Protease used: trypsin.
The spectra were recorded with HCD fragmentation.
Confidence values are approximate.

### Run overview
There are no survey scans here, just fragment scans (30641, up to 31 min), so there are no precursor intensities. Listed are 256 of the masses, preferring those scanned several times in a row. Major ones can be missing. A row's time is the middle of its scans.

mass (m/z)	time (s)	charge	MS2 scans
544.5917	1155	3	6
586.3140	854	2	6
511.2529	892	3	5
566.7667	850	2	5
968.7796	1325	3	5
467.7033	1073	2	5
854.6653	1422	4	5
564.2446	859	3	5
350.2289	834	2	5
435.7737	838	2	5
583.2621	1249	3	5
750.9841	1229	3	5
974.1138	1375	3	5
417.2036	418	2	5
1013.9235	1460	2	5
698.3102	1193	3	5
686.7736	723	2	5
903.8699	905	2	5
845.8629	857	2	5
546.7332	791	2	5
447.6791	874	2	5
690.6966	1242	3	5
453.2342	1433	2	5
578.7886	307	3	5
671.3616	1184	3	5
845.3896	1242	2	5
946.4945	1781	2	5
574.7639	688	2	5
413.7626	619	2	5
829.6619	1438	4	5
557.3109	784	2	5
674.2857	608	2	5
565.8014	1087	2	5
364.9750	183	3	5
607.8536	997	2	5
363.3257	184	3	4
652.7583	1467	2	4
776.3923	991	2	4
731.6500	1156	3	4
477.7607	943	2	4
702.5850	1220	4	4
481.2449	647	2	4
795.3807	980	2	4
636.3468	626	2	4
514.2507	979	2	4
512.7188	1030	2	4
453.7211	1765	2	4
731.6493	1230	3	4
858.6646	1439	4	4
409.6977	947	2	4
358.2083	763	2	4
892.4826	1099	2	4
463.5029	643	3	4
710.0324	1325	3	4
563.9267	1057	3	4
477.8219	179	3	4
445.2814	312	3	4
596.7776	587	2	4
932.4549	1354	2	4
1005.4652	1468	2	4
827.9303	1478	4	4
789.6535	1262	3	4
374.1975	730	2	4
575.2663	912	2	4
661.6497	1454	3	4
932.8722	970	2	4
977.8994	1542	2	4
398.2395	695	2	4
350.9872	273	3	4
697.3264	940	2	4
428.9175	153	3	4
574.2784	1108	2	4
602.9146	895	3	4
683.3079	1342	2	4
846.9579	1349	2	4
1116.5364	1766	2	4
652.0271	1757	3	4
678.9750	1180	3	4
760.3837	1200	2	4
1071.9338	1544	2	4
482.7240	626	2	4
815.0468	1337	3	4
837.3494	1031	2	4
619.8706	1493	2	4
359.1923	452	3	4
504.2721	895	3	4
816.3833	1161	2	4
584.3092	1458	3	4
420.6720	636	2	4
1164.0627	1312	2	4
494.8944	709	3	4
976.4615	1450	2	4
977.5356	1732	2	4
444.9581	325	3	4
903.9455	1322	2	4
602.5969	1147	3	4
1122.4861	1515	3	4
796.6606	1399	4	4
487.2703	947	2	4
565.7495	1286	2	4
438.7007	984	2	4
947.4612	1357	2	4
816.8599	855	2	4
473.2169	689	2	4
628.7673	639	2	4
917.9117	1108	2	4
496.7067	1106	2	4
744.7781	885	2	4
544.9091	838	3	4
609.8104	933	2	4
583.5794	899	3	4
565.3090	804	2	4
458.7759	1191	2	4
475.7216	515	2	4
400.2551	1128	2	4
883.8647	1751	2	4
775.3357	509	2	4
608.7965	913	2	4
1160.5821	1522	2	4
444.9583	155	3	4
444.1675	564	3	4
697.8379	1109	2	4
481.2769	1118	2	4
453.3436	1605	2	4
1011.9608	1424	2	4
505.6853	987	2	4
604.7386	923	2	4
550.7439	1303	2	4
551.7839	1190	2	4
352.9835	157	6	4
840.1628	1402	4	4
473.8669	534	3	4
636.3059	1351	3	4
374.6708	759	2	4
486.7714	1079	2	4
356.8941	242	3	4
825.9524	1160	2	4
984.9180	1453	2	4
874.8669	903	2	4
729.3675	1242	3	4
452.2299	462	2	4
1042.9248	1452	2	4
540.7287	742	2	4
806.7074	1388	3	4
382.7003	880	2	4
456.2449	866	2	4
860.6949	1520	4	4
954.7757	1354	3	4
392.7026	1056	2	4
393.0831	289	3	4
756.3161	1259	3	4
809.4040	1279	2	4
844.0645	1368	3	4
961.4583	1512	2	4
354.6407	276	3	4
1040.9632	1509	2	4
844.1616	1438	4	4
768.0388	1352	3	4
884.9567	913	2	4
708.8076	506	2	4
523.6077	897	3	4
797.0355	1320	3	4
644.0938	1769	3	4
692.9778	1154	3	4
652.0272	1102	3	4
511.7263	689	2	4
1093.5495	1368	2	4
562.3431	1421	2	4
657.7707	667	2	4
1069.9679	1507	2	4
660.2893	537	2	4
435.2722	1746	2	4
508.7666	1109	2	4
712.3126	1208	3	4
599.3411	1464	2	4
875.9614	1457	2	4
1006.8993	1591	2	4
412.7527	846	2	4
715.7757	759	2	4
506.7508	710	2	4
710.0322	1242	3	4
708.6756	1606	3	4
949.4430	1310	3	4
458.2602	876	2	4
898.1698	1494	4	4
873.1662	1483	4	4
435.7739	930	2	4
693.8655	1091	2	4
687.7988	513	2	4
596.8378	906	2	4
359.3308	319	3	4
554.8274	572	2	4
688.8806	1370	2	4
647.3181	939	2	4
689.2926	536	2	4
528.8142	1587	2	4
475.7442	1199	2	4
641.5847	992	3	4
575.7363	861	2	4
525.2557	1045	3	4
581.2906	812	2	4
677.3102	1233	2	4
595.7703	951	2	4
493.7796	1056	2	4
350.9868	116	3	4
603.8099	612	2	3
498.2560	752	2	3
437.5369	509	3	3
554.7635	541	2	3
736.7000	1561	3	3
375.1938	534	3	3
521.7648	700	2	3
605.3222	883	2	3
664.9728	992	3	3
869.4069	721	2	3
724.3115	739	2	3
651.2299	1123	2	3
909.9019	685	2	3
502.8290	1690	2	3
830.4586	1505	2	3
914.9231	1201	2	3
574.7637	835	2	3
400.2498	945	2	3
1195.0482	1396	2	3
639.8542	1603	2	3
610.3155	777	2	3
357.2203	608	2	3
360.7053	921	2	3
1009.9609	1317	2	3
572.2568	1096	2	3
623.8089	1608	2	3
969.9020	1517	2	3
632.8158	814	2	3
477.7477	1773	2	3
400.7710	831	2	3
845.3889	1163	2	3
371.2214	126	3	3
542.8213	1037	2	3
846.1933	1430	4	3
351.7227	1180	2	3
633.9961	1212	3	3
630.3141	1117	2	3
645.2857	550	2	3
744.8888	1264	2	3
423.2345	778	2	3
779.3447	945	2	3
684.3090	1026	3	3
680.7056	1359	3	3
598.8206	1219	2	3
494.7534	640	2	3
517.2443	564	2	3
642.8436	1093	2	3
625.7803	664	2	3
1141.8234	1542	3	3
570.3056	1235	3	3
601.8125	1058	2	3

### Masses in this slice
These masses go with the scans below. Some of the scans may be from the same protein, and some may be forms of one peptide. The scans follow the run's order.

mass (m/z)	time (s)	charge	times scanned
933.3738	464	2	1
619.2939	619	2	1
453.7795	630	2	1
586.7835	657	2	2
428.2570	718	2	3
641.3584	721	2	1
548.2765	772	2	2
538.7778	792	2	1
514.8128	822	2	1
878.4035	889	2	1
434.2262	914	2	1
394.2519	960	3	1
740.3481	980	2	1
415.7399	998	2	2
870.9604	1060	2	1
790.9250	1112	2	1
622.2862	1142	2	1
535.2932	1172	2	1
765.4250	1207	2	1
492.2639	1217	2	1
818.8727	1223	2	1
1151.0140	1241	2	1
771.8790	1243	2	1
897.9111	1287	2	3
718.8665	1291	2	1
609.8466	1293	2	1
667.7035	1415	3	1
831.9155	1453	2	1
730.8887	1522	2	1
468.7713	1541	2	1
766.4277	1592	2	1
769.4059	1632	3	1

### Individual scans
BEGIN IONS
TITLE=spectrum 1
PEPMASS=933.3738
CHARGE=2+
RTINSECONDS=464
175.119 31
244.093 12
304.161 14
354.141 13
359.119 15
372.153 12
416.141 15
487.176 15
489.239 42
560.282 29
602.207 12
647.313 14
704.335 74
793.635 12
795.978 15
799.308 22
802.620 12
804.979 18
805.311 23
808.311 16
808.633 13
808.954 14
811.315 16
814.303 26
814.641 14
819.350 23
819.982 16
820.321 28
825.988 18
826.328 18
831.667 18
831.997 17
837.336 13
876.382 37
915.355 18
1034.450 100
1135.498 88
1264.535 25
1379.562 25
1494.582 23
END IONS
Interpreted peaks: 175.12 = y1 | 304.16 = y2 | 489.24 = y4 | 560.28 = y5 | 647.31 = y6 | 704.34 = y7 | 819.35 = y8 | 876.38 = y9 | 1034.45 = y11 | 1135.50 = y12 | 1264.54 = y13 | 1379.56 = y14 | 1494.58 = y15 | 372.15 = b5 | 487.18 = b6 | 602.21 = b7 | 354.14 = b5-H2O | 244.09 = GGE internal | 359.12 = GGED internal
Suggested sequence: AGGGEDDETTGGDGSAGQER (99%)

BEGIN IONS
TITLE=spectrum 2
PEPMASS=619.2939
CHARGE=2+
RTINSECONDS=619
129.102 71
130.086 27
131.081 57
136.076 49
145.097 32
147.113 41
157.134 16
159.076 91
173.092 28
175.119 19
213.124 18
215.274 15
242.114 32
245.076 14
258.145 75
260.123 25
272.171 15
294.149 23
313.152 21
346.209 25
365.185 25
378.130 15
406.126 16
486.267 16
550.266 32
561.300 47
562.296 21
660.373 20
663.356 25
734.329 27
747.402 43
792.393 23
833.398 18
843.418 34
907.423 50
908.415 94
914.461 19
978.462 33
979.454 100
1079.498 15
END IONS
Interpreted peaks: 147.11 = y1 | 294.15 = y2 | 365.19 = y3 | 550.27 = y5 | 663.36 = y6 | 792.39 = y7 | 907.42 = y8 | 978.46 = y9 | 1079.50 = y10 | 159.08 = b2 | 260.12 = b3 | 129.10 = y1-H2O | 130.09 = y1-NH3 | 486.27 = y5-CH4SO | 843.42 = y8-CH4SO | 914.46 = y9-CH4SO | 242.11 = b3-H2O | 313.15 = b4-H2O | 131.08 = a2
Suggested sequence: SATADEINAAM[Oxidation]K (90%)

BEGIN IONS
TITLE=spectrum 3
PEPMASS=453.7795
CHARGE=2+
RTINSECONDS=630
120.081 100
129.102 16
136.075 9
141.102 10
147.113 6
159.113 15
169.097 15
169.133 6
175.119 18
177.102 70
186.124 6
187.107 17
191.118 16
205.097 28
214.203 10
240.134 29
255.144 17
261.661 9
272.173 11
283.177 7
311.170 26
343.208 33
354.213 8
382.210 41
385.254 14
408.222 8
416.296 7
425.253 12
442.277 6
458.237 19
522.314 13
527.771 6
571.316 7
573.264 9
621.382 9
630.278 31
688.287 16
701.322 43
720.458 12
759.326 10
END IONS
Interpreted peaks: 175.12 = y1 | 385.25 = y3 | 522.31 = y4 | 261.66 = y4(2+) | 621.38 = y5 | 720.46 = y6 | 187.11 = b2 | 169.10 = b2-H2O | 159.11 = a2
Suggested sequence: SVVVHPIR (98%)

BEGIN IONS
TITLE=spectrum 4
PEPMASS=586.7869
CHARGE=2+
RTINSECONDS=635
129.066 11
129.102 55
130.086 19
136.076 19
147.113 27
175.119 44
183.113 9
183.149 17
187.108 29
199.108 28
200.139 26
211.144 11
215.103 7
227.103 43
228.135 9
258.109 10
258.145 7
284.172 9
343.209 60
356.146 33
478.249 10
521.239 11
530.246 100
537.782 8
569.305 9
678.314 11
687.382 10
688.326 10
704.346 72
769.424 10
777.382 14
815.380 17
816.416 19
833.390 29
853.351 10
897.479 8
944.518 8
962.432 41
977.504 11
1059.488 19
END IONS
Interpreted peaks: 147.11 = y1 | 478.25 = y4 | 704.35 = y6 | 833.39 = y7 | 962.43 = y8 | 1059.49 = y9 | 530.25 = y9(2+) | 211.14 = b2 | 129.10 = y1-H2O | 130.09 = y1-NH3 | 258.15 = y2-H2O | 815.38 = y7-H2O | 521.24 = y9-H2O(2+) | 183.15 = a2 | 199.11 = PE-CO internal | 227.10 = PE internal | 356.15 = PEE internal
Suggested sequence: LPEEPETTEK (99%)

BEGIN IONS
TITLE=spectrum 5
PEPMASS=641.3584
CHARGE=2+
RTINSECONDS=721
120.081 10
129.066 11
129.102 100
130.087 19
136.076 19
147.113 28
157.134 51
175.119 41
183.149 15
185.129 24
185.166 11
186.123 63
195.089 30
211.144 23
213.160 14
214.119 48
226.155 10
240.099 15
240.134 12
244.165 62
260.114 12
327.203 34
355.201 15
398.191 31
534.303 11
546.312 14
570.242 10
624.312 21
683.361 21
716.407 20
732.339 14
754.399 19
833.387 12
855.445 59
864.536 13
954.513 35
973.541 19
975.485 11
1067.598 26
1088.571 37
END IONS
Interpreted peaks: 175.12 = y1 | 683.36 = y6 | 754.40 = y7 | 855.45 = y8 | 954.51 = y9 | 1067.60 = y10 | 534.30 = y10(2+) | 214.12 = b2 | 327.20 = b3 | 186.12 = a2
Suggested sequence: NVLVTAHGNSLR at M+1 (99%)

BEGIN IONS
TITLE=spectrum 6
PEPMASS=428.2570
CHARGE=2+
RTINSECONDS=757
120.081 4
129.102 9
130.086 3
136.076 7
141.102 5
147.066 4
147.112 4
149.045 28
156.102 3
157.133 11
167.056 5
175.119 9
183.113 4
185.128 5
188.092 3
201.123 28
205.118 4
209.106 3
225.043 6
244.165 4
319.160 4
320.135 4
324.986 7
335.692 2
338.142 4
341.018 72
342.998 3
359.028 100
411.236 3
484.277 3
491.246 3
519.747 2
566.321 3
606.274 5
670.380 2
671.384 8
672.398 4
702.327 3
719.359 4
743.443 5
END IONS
Interpreted peaks: 175.12 = y1 | 671.38 = y7 | 185.13 = b2 | 157.13 = a2
Suggested sequence: ALASGPALR (50%) or AIAASGIPR (10%)
More than one sequence is compatible with the scan.

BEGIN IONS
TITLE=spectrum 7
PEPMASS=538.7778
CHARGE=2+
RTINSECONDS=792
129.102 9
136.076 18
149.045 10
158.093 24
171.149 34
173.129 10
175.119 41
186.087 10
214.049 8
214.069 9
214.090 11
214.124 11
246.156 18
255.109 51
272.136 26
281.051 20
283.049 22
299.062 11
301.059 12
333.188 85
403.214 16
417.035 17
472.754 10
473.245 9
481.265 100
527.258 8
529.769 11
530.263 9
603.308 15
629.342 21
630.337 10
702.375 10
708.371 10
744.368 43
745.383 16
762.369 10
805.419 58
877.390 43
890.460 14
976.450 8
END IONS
Interpreted peaks: 175.12 = y1 | 333.19 = y3 | 708.37 = y6 | 805.42 = y7 | 403.21 = y7(2+) | 481.27 = y8(2+) | 272.14 = b2 | 629.34 = b5 | 744.37 = b6 | 158.09 = y1-NH3 | 472.75 = y8-NH3(2+) | 255.11 = b2-NH3 | 529.77 = prec-H2O(2+) | 530.26 = prec-NH3(2+)
Suggested sequence: DRPFLDGTR (99%)

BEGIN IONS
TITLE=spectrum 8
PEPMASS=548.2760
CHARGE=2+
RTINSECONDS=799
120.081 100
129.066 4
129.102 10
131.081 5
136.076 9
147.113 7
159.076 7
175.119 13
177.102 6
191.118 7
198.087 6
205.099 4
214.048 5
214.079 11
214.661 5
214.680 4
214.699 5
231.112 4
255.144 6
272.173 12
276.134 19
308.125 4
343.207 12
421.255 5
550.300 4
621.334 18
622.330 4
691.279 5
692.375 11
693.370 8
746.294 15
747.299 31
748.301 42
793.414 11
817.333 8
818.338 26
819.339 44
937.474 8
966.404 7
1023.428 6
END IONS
Interpreted peaks: 175.12 = y1 | 421.26 = y3 | 550.30 = y4 | 621.33 = y5 | 692.38 = y6 | 793.41 = y7 | 937.47 = y9 | 159.08 = b2 | 198.09 = b3-H2O | 131.08 = a2 | 120.08 = immonium F
Suggested sequence: ASGSTAAEFVR (99%)

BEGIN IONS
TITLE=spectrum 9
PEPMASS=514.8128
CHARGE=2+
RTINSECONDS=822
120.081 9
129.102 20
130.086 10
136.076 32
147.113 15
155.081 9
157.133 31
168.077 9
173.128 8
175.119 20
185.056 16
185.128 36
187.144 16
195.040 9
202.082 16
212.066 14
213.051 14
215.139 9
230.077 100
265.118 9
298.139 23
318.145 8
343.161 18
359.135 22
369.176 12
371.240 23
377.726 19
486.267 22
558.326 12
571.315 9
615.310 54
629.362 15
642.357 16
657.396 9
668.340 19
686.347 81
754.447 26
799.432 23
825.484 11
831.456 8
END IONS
Interpreted peaks: 147.11 = y1 | 558.33 = y6 | 629.36 = y7 | 185.13 = b2 | 129.10 = y1-H2O | 130.09 = y1-NH3 | 825.48 = y9-H2O | 157.13 = a2
Suggested sequence: LATIAPVAGSK at M+1 (85%)

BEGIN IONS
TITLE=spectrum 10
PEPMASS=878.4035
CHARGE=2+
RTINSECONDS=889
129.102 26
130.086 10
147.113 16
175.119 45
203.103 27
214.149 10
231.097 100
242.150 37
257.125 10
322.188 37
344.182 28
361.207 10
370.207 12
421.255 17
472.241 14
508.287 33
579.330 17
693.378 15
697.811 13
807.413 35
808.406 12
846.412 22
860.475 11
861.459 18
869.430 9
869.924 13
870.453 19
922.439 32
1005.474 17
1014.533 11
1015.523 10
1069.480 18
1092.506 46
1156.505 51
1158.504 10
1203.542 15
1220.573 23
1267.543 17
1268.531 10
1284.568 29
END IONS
Interpreted peaks: 175.12 = y1 | 322.19 = y2 | 421.26 = y3 | 508.29 = y4 | 579.33 = y5 | 693.38 = y6 | 807.41 = y7 | 922.44 = y8 | 1069.48 = y9 | 1156.51 = y10 | 1284.57 = y11 | 231.10 = b2 | 344.18 = b3 | 472.24 = b4 | 1005.47 = y9-CH4SO | 1092.51 = y10-CH4SO | 1220.57 = y11-CH4SO | 1267.54 = y11-NH3 | 697.81 = y12-H2O(2+) | 203.10 = a2 | 242.15 = LQ internal | 257.13 = QQ internal | 370.21 = LQQ internal
Suggested sequence: TELQQSM[Oxidation]DNNASVFR (99%)

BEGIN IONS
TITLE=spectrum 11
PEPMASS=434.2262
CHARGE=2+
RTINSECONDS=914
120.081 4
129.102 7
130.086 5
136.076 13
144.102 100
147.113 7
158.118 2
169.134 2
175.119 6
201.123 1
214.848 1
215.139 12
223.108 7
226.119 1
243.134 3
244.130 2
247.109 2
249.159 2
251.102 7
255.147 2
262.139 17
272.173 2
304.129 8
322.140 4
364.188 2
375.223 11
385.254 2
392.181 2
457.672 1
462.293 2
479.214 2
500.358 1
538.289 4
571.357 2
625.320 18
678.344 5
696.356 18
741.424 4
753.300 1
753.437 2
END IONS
Interpreted peaks: 147.11 = y1 | 262.14 = y2 | 375.22 = y3 | 538.29 = y4 | 215.14 = b2 | 129.10 = y1-H2O | 130.09 = y1-NH3 | 244.13 = y2-H2O | 392.18 = DYL internal | 136.08 = immonium Y
Suggested sequence: LTDYLDK (85%)

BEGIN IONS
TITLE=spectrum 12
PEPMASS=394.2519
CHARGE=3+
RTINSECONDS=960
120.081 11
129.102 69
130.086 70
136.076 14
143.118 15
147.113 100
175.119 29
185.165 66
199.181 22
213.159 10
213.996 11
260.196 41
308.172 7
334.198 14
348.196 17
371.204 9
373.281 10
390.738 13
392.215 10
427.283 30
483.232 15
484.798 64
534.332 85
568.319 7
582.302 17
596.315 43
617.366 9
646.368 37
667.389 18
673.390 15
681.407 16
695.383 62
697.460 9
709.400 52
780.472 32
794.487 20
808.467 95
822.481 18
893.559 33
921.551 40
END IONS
Interpreted peaks: 147.11 = y1 | 260.20 = y2 | 373.28 = y3 | 697.46 = y6 | 427.28 = y7(2+) | 484.80 = y8(2+) | 534.33 = y9(2+) | 213.16 = b2 | 695.38 = b6 | 348.20 = b6(2+) | 808.47 = b7 | 921.55 = b8 | 129.10 = y1-H2O | 130.09 = y1-NH3 | 185.17 = a2 | 667.39 = a6 | 780.47 = a7 | 893.56 = a8 | 371.20 = VDR internal | 483.23 = DRPN internal
Suggested sequence: IVDRPNLLIK (99%)

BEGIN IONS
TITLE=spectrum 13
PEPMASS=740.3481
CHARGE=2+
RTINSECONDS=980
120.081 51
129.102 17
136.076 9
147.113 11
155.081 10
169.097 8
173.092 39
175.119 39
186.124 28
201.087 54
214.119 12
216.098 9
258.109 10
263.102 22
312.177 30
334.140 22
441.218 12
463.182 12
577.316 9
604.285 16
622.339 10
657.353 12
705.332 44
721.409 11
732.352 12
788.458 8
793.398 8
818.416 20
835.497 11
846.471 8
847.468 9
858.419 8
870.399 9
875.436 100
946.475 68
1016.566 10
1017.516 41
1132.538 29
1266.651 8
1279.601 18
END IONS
Interpreted peaks: 175.12 = y1 | 312.18 = y2 | 441.22 = y3 | 604.29 = y4 | 705.33 = y5 | 818.42 = y6 | 875.44 = y7 | 946.48 = y8 | 1017.52 = y9 | 1132.54 = y10 | 1279.60 = y11 | 201.09 = b2 | 463.18 = b4 | 858.42 = y7-NH3 | 173.09 = a2 | 258.11 = DAA internal | 263.10 = FD internal | 334.14 = FDA internal | 120.08 = immonium F | 136.08 = immonium Y
Suggested sequence: AEFDAAGLTYEHR (99%)

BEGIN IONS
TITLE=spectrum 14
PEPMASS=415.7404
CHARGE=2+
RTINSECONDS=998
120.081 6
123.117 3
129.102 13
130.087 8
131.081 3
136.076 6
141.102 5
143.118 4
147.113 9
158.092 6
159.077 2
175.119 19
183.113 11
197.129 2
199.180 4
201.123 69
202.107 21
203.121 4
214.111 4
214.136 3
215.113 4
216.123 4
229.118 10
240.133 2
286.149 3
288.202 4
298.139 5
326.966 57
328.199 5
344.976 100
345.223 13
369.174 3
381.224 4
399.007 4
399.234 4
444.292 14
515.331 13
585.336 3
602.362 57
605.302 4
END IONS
Interpreted peaks: 175.12 = y1 | 288.20 = y2 | 345.22 = y3 | 444.29 = y4 | 515.33 = y5 | 602.36 = y6 | 229.12 = b2 | 158.09 = y1-NH3 | 328.20 = y3-NH3 | 214.14 = y4-NH3(2+) | 585.34 = y6-NH3 | 298.14 = b3-H2O | 369.17 = b4-H2O | 201.12 = a2 | 131.08 = SA-CO internal | 159.08 = SA internal
Suggested sequence: DLSAVGIR (99%)

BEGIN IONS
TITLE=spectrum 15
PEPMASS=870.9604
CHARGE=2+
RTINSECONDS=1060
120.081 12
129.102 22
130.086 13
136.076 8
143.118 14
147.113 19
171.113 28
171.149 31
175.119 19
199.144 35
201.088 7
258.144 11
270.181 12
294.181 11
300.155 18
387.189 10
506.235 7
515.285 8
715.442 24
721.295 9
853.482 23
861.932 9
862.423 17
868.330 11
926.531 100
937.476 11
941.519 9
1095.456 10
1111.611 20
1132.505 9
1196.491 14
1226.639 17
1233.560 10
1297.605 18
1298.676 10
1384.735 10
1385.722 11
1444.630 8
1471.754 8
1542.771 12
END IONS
Interpreted peaks: 147.11 = y1 | 715.44 = y7 | 926.53 = y9 | 1111.61 = y11 | 1226.64 = y12 | 1542.77 = y16 | 199.14 = b2 | 270.18 = b3 | 515.29 = b6 | 129.10 = y1-H2O | 130.09 = y1-NH3 | 171.15 = a2 | 143.12 = VA-CO internal | 171.11 = VA internal | 258.14 = VAS internal
Suggested sequence: VVASSADGQPNPASSLLK (90%)

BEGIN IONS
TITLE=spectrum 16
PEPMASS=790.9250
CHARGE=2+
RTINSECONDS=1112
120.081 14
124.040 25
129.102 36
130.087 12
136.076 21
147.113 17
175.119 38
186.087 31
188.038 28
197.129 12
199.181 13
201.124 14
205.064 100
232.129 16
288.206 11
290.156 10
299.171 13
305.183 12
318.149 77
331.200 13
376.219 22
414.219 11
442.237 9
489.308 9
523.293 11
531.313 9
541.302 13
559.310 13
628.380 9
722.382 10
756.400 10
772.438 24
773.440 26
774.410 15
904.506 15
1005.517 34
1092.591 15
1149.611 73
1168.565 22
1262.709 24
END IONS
Interpreted peaks: 147.11 = y1 | 305.18 = y3 | 376.22 = y4 | 489.31 = y5 | 904.51 = y9 | 1092.59 = y11 | 1149.61 = y12 | 205.06 = b2 | 318.15 = b3 | 129.10 = y1-H2O | 130.09 = y1-NH3 | 201.12 = y2-NH3 | 290.16 = a3
Suggested sequence: GM[Oxidation]LLGSTSNTLIASAK at M+1 (99%)

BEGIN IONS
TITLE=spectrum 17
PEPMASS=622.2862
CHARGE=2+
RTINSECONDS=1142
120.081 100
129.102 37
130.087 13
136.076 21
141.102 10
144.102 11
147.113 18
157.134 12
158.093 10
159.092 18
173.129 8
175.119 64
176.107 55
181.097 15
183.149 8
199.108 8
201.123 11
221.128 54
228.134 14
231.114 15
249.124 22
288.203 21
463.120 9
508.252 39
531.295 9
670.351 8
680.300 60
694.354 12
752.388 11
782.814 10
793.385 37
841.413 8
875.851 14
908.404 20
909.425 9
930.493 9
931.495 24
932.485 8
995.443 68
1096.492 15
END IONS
Interpreted peaks: 175.12 = y1 | 508.25 = y4 | 680.30 = y6 | 793.39 = y7 | 908.40 = y8 | 995.44 = y9 | 1096.49 = y10 | 249.12 = b2 | 158.09 = y1-NH3 | 231.11 = b2-H2O | 221.13 = a2 | 120.08 = immonium F
Suggested sequence: FTSDLGDFADR (99%)

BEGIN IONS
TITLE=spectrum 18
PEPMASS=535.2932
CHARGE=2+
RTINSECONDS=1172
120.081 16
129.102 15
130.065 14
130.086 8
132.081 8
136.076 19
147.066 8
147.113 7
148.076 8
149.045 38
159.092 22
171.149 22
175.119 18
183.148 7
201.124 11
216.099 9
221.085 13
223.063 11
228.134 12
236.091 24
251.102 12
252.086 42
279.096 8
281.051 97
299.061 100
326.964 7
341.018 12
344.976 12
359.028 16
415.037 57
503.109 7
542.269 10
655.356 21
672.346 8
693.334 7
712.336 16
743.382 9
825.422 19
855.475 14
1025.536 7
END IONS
Interpreted peaks: 175.12 = y1 | 672.35 = y5 | 743.38 = y6 | 228.13 = b2 | 825.42 = y7-NH3 | 159.09 = immonium W
Suggested sequence: LNVAWVPDR (90%)

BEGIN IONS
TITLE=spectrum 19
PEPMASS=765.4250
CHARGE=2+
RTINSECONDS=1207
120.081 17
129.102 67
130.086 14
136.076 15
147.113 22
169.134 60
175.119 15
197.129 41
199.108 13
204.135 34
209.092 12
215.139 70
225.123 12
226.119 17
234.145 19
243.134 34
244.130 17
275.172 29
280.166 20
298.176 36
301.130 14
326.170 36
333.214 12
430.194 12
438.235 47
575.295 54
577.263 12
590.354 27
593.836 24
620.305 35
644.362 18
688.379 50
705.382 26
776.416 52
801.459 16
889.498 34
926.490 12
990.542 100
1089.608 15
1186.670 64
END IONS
Interpreted peaks: 147.11 = y1 | 234.15 = y2 | 333.21 = y3 | 590.35 = y6 | 705.38 = y7 | 776.42 = y8 | 889.50 = y9 | 990.54 = y10 | 1089.61 = y11 | 1186.67 = y12 | 593.84 = y12(2+) | 644.36 = y13(2+) | 243.13 = b2 | 129.10 = y1-H2O | 130.09 = y1-NH3 | 225.12 = b2-H2O | 326.17 = b3-H2O | 215.14 = a2 | 169.13 = PV-CO internal | 197.13 = PV internal | 199.11 = TP internal | 280.17 = TPV-H2O internal | 298.18 = TPV internal
Suggested sequence: EITPVTLADGTVVSK (99%)

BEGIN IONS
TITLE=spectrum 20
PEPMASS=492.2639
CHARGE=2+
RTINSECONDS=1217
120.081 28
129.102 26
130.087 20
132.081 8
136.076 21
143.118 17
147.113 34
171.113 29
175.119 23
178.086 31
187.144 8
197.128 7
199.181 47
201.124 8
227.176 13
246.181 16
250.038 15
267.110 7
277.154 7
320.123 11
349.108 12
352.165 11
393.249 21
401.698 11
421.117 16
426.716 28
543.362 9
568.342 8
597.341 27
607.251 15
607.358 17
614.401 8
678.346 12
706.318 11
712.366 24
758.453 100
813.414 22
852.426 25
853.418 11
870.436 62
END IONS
Interpreted peaks: 147.11 = y1 | 246.18 = y2 | 393.25 = y3 | 597.34 = y5 | 712.37 = y6 | 813.41 = y7 | 870.44 = y8 | 171.11 = b2 | 129.10 = y1-H2O | 130.09 = y1-NH3 | 852.43 = y8-H2O | 426.72 = y8-H2O(2+) | 143.12 = a2 | 320.12 = DGF internal | 352.17 = GFF internal | 120.08 = immonium F
Suggested sequence: LGTDGFFVK (99%)

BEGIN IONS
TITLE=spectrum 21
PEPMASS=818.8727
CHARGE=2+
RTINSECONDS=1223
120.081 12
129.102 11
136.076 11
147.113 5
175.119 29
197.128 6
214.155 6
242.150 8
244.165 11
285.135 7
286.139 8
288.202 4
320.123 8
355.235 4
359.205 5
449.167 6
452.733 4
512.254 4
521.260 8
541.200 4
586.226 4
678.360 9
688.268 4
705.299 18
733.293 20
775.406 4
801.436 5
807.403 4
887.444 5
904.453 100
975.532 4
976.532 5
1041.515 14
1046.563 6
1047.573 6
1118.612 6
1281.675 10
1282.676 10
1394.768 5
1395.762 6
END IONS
Interpreted peaks: 175.12 = y1 | 678.36 = y5 | 807.40 = y6 | 904.45 = y7 | 452.73 = y7(2+) | 1041.52 = y8 | 521.26 = y8(2+) | 320.12 = b3 | 449.17 = b4 | 733.29 = b6 | 512.25 = y8-H2O(2+) | 705.30 = a6 | 214.16 = LQ-CO internal | 242.15 = LQ internal | 285.14 = FH internal | 120.08 = immonium F
Suggested sequence: FGDEFHPELQFDR (99%)

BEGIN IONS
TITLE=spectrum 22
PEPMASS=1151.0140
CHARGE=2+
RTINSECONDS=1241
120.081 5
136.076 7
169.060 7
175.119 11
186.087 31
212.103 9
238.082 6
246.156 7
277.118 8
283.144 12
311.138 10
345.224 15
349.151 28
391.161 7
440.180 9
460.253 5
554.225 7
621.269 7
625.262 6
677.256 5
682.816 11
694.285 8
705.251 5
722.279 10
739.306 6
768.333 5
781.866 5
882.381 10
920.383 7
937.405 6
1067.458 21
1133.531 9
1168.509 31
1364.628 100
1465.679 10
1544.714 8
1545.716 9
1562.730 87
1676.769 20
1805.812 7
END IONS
Interpreted peaks: 175.12 = y1 | 246.16 = y2 | 345.22 = y3 | 460.25 = y4 | 621.27 = y5 | 768.33 = y6 | 882.38 = y7 | 1067.46 = y9 | 1168.51 = y10 | 1364.63 = y12 | 682.82 = y12(2+) | 1465.68 = y13 | 1562.73 = y14 | 781.87 = y14(2+) | 1676.77 = y15 | 1805.81 = y16 | 186.09 = b2 | 349.15 = b3 | 625.26 = b5 | 739.31 = b6 | 937.41 = b8 | 1133.53 = b10 | 1544.71 = y14-H2O | 169.06 = b2-NH3 | 722.28 = b6-NH3 | 920.38 = b8-NH3 | 212.10 = NP internal | 277.12 = FE internal | 283.14 = YF-CO internal | 311.14 = YF internal | 391.16 = FEN internal | 440.18 = YFE internal | 554.23 = YFEN internal | 120.08 = immonium F | 136.08 = immonium Y | 1545.72 = y14-H2O M+1
Suggested sequence: GQYFENPTPVTGQNFC[+58.0055]DVAR (90%)

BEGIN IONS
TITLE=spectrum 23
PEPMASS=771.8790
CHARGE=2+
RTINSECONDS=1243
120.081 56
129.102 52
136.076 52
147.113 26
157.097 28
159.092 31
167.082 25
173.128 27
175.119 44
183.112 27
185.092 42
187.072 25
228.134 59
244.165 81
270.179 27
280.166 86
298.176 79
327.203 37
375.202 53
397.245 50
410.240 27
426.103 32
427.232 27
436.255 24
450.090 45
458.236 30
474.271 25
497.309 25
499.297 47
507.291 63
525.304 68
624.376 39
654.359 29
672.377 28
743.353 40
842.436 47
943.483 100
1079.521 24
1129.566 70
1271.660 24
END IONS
Interpreted peaks: 175.12 = y1 | 499.30 = y4 | 842.44 = y7 | 943.48 = y8 | 1129.57 = y9 | 157.10 = b2 | 228.13 = b3 | 129.10 = a2 | 159.09 = immonium W
Suggested sequence: VGAGEWTVEDNPLR (99%)

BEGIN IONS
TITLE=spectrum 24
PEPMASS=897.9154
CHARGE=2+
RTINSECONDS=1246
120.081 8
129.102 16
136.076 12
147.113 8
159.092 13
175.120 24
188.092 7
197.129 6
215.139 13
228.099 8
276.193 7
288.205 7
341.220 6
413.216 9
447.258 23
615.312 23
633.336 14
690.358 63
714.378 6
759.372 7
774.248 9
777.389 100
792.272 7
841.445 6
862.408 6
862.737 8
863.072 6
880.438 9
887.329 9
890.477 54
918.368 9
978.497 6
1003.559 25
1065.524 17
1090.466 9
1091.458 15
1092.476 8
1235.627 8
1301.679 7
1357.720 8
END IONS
Interpreted peaks: 175.12 = y1 | 615.31 = y5 | 714.38 = y6 | 978.50 = y8 | 1065.52 = y9 | 1235.63 = y11 | 215.14 = a2 | 136.08 = immonium Y
Suggested sequence: EIDSDGLSTYVPDVER (90%)

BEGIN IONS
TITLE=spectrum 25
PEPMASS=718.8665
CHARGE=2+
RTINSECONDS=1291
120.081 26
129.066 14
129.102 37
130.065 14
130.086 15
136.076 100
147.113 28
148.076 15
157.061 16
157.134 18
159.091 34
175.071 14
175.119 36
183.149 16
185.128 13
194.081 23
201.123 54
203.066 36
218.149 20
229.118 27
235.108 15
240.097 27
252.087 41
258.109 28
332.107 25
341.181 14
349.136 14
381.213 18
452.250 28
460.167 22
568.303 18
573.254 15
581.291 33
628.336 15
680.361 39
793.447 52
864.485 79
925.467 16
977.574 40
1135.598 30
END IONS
Interpreted peaks: 147.11 = y1 | 218.15 = y2 | 381.21 = y3 | 452.25 = y4 | 581.29 = y5 | 680.36 = y6 | 793.45 = y7 | 864.49 = y8 | 977.57 = y9 | 203.07 = b2 | 332.11 = b3 | 460.17 = b4 | 573.25 = b5 | 129.10 = y1-H2O | 130.09 = y1-NH3 | 201.12 = y2-NH3 | 175.07 = a2 | 157.13 = LA-CO internal | 185.13 = LA internal | 229.12 = VE internal | 235.11 = AY internal | 240.10 = EQ-H2O internal | 258.11 = EQ internal | 136.08 = immonium Y
Suggested sequence: SDEQLALVEAYAK (99%)

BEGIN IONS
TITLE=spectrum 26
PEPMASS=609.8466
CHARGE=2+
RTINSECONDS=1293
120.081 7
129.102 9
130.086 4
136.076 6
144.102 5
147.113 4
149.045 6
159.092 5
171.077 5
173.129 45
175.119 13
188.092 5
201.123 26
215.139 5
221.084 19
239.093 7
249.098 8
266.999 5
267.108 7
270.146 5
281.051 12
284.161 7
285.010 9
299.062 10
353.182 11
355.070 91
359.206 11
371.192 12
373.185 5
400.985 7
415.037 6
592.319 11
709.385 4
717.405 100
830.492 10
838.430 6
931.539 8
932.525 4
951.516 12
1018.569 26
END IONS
Interpreted peaks: 175.12 = y1 | 717.41 = y6 | 359.21 = y6(2+) | 830.49 = y7 | 931.54 = y8 | 1018.57 = y9 | 201.12 = b2 | 270.15 = b3-H2O | 371.19 = b4-H2O | 173.13 = a2 | 215.14 = TL internal | 373.19 = PFQ internal | 120.08 = immonium F
Suggested sequence: SLSTLPFQVAR (99%)

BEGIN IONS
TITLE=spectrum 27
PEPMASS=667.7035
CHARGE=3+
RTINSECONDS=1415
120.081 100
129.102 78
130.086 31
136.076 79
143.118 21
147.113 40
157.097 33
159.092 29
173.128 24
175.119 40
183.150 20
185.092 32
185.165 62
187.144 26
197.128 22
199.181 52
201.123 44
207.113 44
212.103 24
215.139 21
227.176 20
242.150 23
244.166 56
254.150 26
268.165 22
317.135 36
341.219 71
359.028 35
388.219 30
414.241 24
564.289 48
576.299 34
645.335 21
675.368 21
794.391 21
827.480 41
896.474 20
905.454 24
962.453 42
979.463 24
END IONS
Interpreted peaks: 147.11 = y1 | 244.17 = y2 | 645.34 = y6 | 905.45 = y8 | 129.10 = y1-H2O | 130.09 = y1-NH3 | 157.10 = y3-H2O(2+) | 185.17 = a2 | 268.17 = PGL internal | 120.08 = immonium F | 136.08 = immonium Y | 159.09 = immonium W
Suggested sequence: VIGNKPGLLFGPYAGWSPK (60%)

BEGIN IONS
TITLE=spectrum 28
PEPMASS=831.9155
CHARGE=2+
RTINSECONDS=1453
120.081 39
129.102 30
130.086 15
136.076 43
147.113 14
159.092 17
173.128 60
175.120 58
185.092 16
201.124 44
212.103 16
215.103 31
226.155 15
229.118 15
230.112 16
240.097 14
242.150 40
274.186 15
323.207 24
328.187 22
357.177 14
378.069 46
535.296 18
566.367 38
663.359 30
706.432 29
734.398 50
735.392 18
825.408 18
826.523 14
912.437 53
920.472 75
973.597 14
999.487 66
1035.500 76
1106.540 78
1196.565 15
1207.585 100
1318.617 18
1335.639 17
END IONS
Interpreted peaks: 175.12 = y1 | 274.19 = y2 | 535.30 = y4 | 663.36 = y5 | 734.40 = y6 | 920.47 = y7 | 1035.50 = y8 | 1106.54 = y9 | 1207.59 = y10 | 1335.64 = y11 | 215.10 = b2 | 328.19 = b3 | 1318.62 = y11-NH3 | 201.12 = DL-CO internal | 212.10 = QT-H2O internal | 229.12 = DL internal | 230.11 = QT internal | 242.15 = LQ internal | 357.18 = DLQ internal | 120.08 = immonium F | 159.09 = immonium W
Suggested sequence: VDLQTADWAQNFVR (99%)

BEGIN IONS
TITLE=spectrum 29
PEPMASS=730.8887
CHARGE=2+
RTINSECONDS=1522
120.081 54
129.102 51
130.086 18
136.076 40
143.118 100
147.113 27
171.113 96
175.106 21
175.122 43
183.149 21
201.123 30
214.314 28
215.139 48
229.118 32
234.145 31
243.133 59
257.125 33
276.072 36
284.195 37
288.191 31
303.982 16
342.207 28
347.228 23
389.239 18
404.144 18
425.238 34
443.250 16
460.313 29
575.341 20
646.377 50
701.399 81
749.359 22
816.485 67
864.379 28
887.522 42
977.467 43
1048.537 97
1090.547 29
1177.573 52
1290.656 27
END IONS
Interpreted peaks: 147.11 = y1 | 234.15 = y2 | 347.23 = y3 | 460.31 = y4 | 575.34 = y5 | 646.38 = y6 | 816.49 = y8 | 887.52 = y9 | 1048.54 = y10 | 1177.57 = y11 | 1290.66 = y12 | 171.11 = b2 | 284.20 = b3 | 129.10 = y1-H2O | 130.09 = y1-NH3 | 143.12 = a2 | 201.12 = LS internal | 215.14 = LE-CO internal | 229.12 = DI internal | 243.13 = LE internal
Suggested sequence: AVLEC[+58.0055]AGIADILSK (90%)

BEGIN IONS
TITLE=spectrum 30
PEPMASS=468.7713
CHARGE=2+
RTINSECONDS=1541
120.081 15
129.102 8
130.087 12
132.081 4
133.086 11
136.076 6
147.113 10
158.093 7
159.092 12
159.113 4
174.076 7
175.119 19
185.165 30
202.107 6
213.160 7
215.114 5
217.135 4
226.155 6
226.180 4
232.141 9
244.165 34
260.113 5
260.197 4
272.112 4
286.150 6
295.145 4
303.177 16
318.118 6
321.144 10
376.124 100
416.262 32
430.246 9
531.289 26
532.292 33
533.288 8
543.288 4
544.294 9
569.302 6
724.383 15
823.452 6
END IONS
Interpreted peaks: 147.11 = y1 | 244.17 = y2 | 430.25 = y3 | 724.38 = y5 | 823.45 = y6 | 213.16 = b2 | 129.10 = y1-H2O | 130.09 = y1-NH3 | 226.16 = y2-H2O | 185.17 = a2 | 120.08 = immonium F | 159.09 = immonium W
Suggested sequence: IVFFWPK (99%)

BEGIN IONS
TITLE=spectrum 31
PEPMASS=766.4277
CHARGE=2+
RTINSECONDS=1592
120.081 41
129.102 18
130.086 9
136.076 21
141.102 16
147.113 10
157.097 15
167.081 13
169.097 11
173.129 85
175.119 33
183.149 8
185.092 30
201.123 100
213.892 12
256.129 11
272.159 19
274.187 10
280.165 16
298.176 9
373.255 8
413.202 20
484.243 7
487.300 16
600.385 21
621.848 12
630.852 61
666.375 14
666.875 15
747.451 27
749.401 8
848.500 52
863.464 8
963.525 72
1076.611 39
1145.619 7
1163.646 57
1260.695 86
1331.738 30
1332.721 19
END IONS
Interpreted peaks: 175.12 = y1 | 274.19 = y2 | 373.26 = y3 | 487.30 = y4 | 600.39 = y5 | 747.45 = y6 | 848.50 = y7 | 963.53 = y8 | 1076.61 = y9 | 1163.65 = y10 | 1260.70 = y11 | 630.85 = y11(2+) | 1331.74 = y12 | 666.38 = y12(2+) | 201.12 = b2 | 272.16 = b3 | 621.85 = y11-H2O(2+) | 173.13 = a2 | 141.10 = AP-CO internal | 157.10 = PS-CO internal | 167.08 = PS-H2O internal | 169.10 = AP internal | 185.09 = PS internal | 256.13 = APS internal | 280.17 = PSL-H2O internal | 298.18 = PSL internal | 413.20 = PSLD internal | 120.08 = immonium F | 666.88 = y12(2+) M+1
Suggested sequence: TVAPSLDTFLNVVR (99%)

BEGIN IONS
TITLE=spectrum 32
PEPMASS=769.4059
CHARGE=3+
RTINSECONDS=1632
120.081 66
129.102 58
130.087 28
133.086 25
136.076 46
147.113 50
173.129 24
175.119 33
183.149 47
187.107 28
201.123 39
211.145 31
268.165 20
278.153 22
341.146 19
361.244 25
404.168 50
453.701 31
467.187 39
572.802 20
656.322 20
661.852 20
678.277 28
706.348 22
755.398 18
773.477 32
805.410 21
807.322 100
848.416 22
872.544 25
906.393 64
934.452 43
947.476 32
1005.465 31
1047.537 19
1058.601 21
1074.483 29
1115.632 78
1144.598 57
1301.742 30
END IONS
Interpreted peaks: 147.11 = y1 | 361.24 = y3 | 773.48 = y7 | 872.54 = y8 | 1058.60 = y10 | 1115.63 = y11 | 1301.74 = y13 | 467.19 = b4 | 678.28 = b6 | 807.32 = b7 | 404.17 = b7(2+) | 906.39 = b8 | 453.70 = b8(2+) | 1005.47 = b9 | 129.10 = y1-H2O | 130.09 = y1-NH3 | 1074.48 = b10-H2O | 187.11 = VS internal | 341.15 = PNE internal
Suggested sequence: HDVDPNEVVSVGDAVEALVLTK (90%)

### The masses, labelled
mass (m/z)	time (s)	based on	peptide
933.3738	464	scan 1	AGGGEDDETTGGDGSAGQER
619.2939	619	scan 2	SATADEINAAM[Oxidation]K
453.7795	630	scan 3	SVVVHPIR
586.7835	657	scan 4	LPEEPETTEK
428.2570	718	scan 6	ALASGPALR (only a guess)
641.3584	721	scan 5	NVLVTAHGNSLR at M+1
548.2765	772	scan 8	ASGSTAAEFVR
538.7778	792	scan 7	DRPFLDGTR
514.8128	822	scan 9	LATIAPVAGSK at M+1
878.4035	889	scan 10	TELQQSM[Oxidation]DNNASVFR
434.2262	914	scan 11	LTDYLDK
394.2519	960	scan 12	IVDRPNLLIK
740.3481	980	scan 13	AEFDAAGLTYEHR
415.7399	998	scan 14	DLSAVGIR
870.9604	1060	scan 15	VVASSADGQPNPASSLLK
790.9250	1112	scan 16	GM[Oxidation]LLGSTSNTLIASAK at M+1
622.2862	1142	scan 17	FTSDLGDFADR
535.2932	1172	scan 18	LNVAWVPDR
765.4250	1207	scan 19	EITPVTLADGTVVSK
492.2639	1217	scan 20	LGTDGFFVK
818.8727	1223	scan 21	FGDEFHPELQFDR
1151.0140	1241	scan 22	GQYFENPTPVTGQNFC[+58.0055]DVAR
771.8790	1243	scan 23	VGAGEWTVEDNPLR
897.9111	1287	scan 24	EIDSDGLSTYVPDVER
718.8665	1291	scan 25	SDEQLALVEAYAK
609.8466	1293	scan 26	SLSTLPFQVAR
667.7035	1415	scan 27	VIGNKPGLLFGPYAGWSPK (uncertain)
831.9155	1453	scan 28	VDLQTADWAQNFVR
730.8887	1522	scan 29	AVLEC[+58.0055]AGIADILSK
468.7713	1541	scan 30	IVFFWPK
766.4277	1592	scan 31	TVAPSLDTFLNVVR
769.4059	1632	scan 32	HDVDPNEVVSVGDAVEALVLTK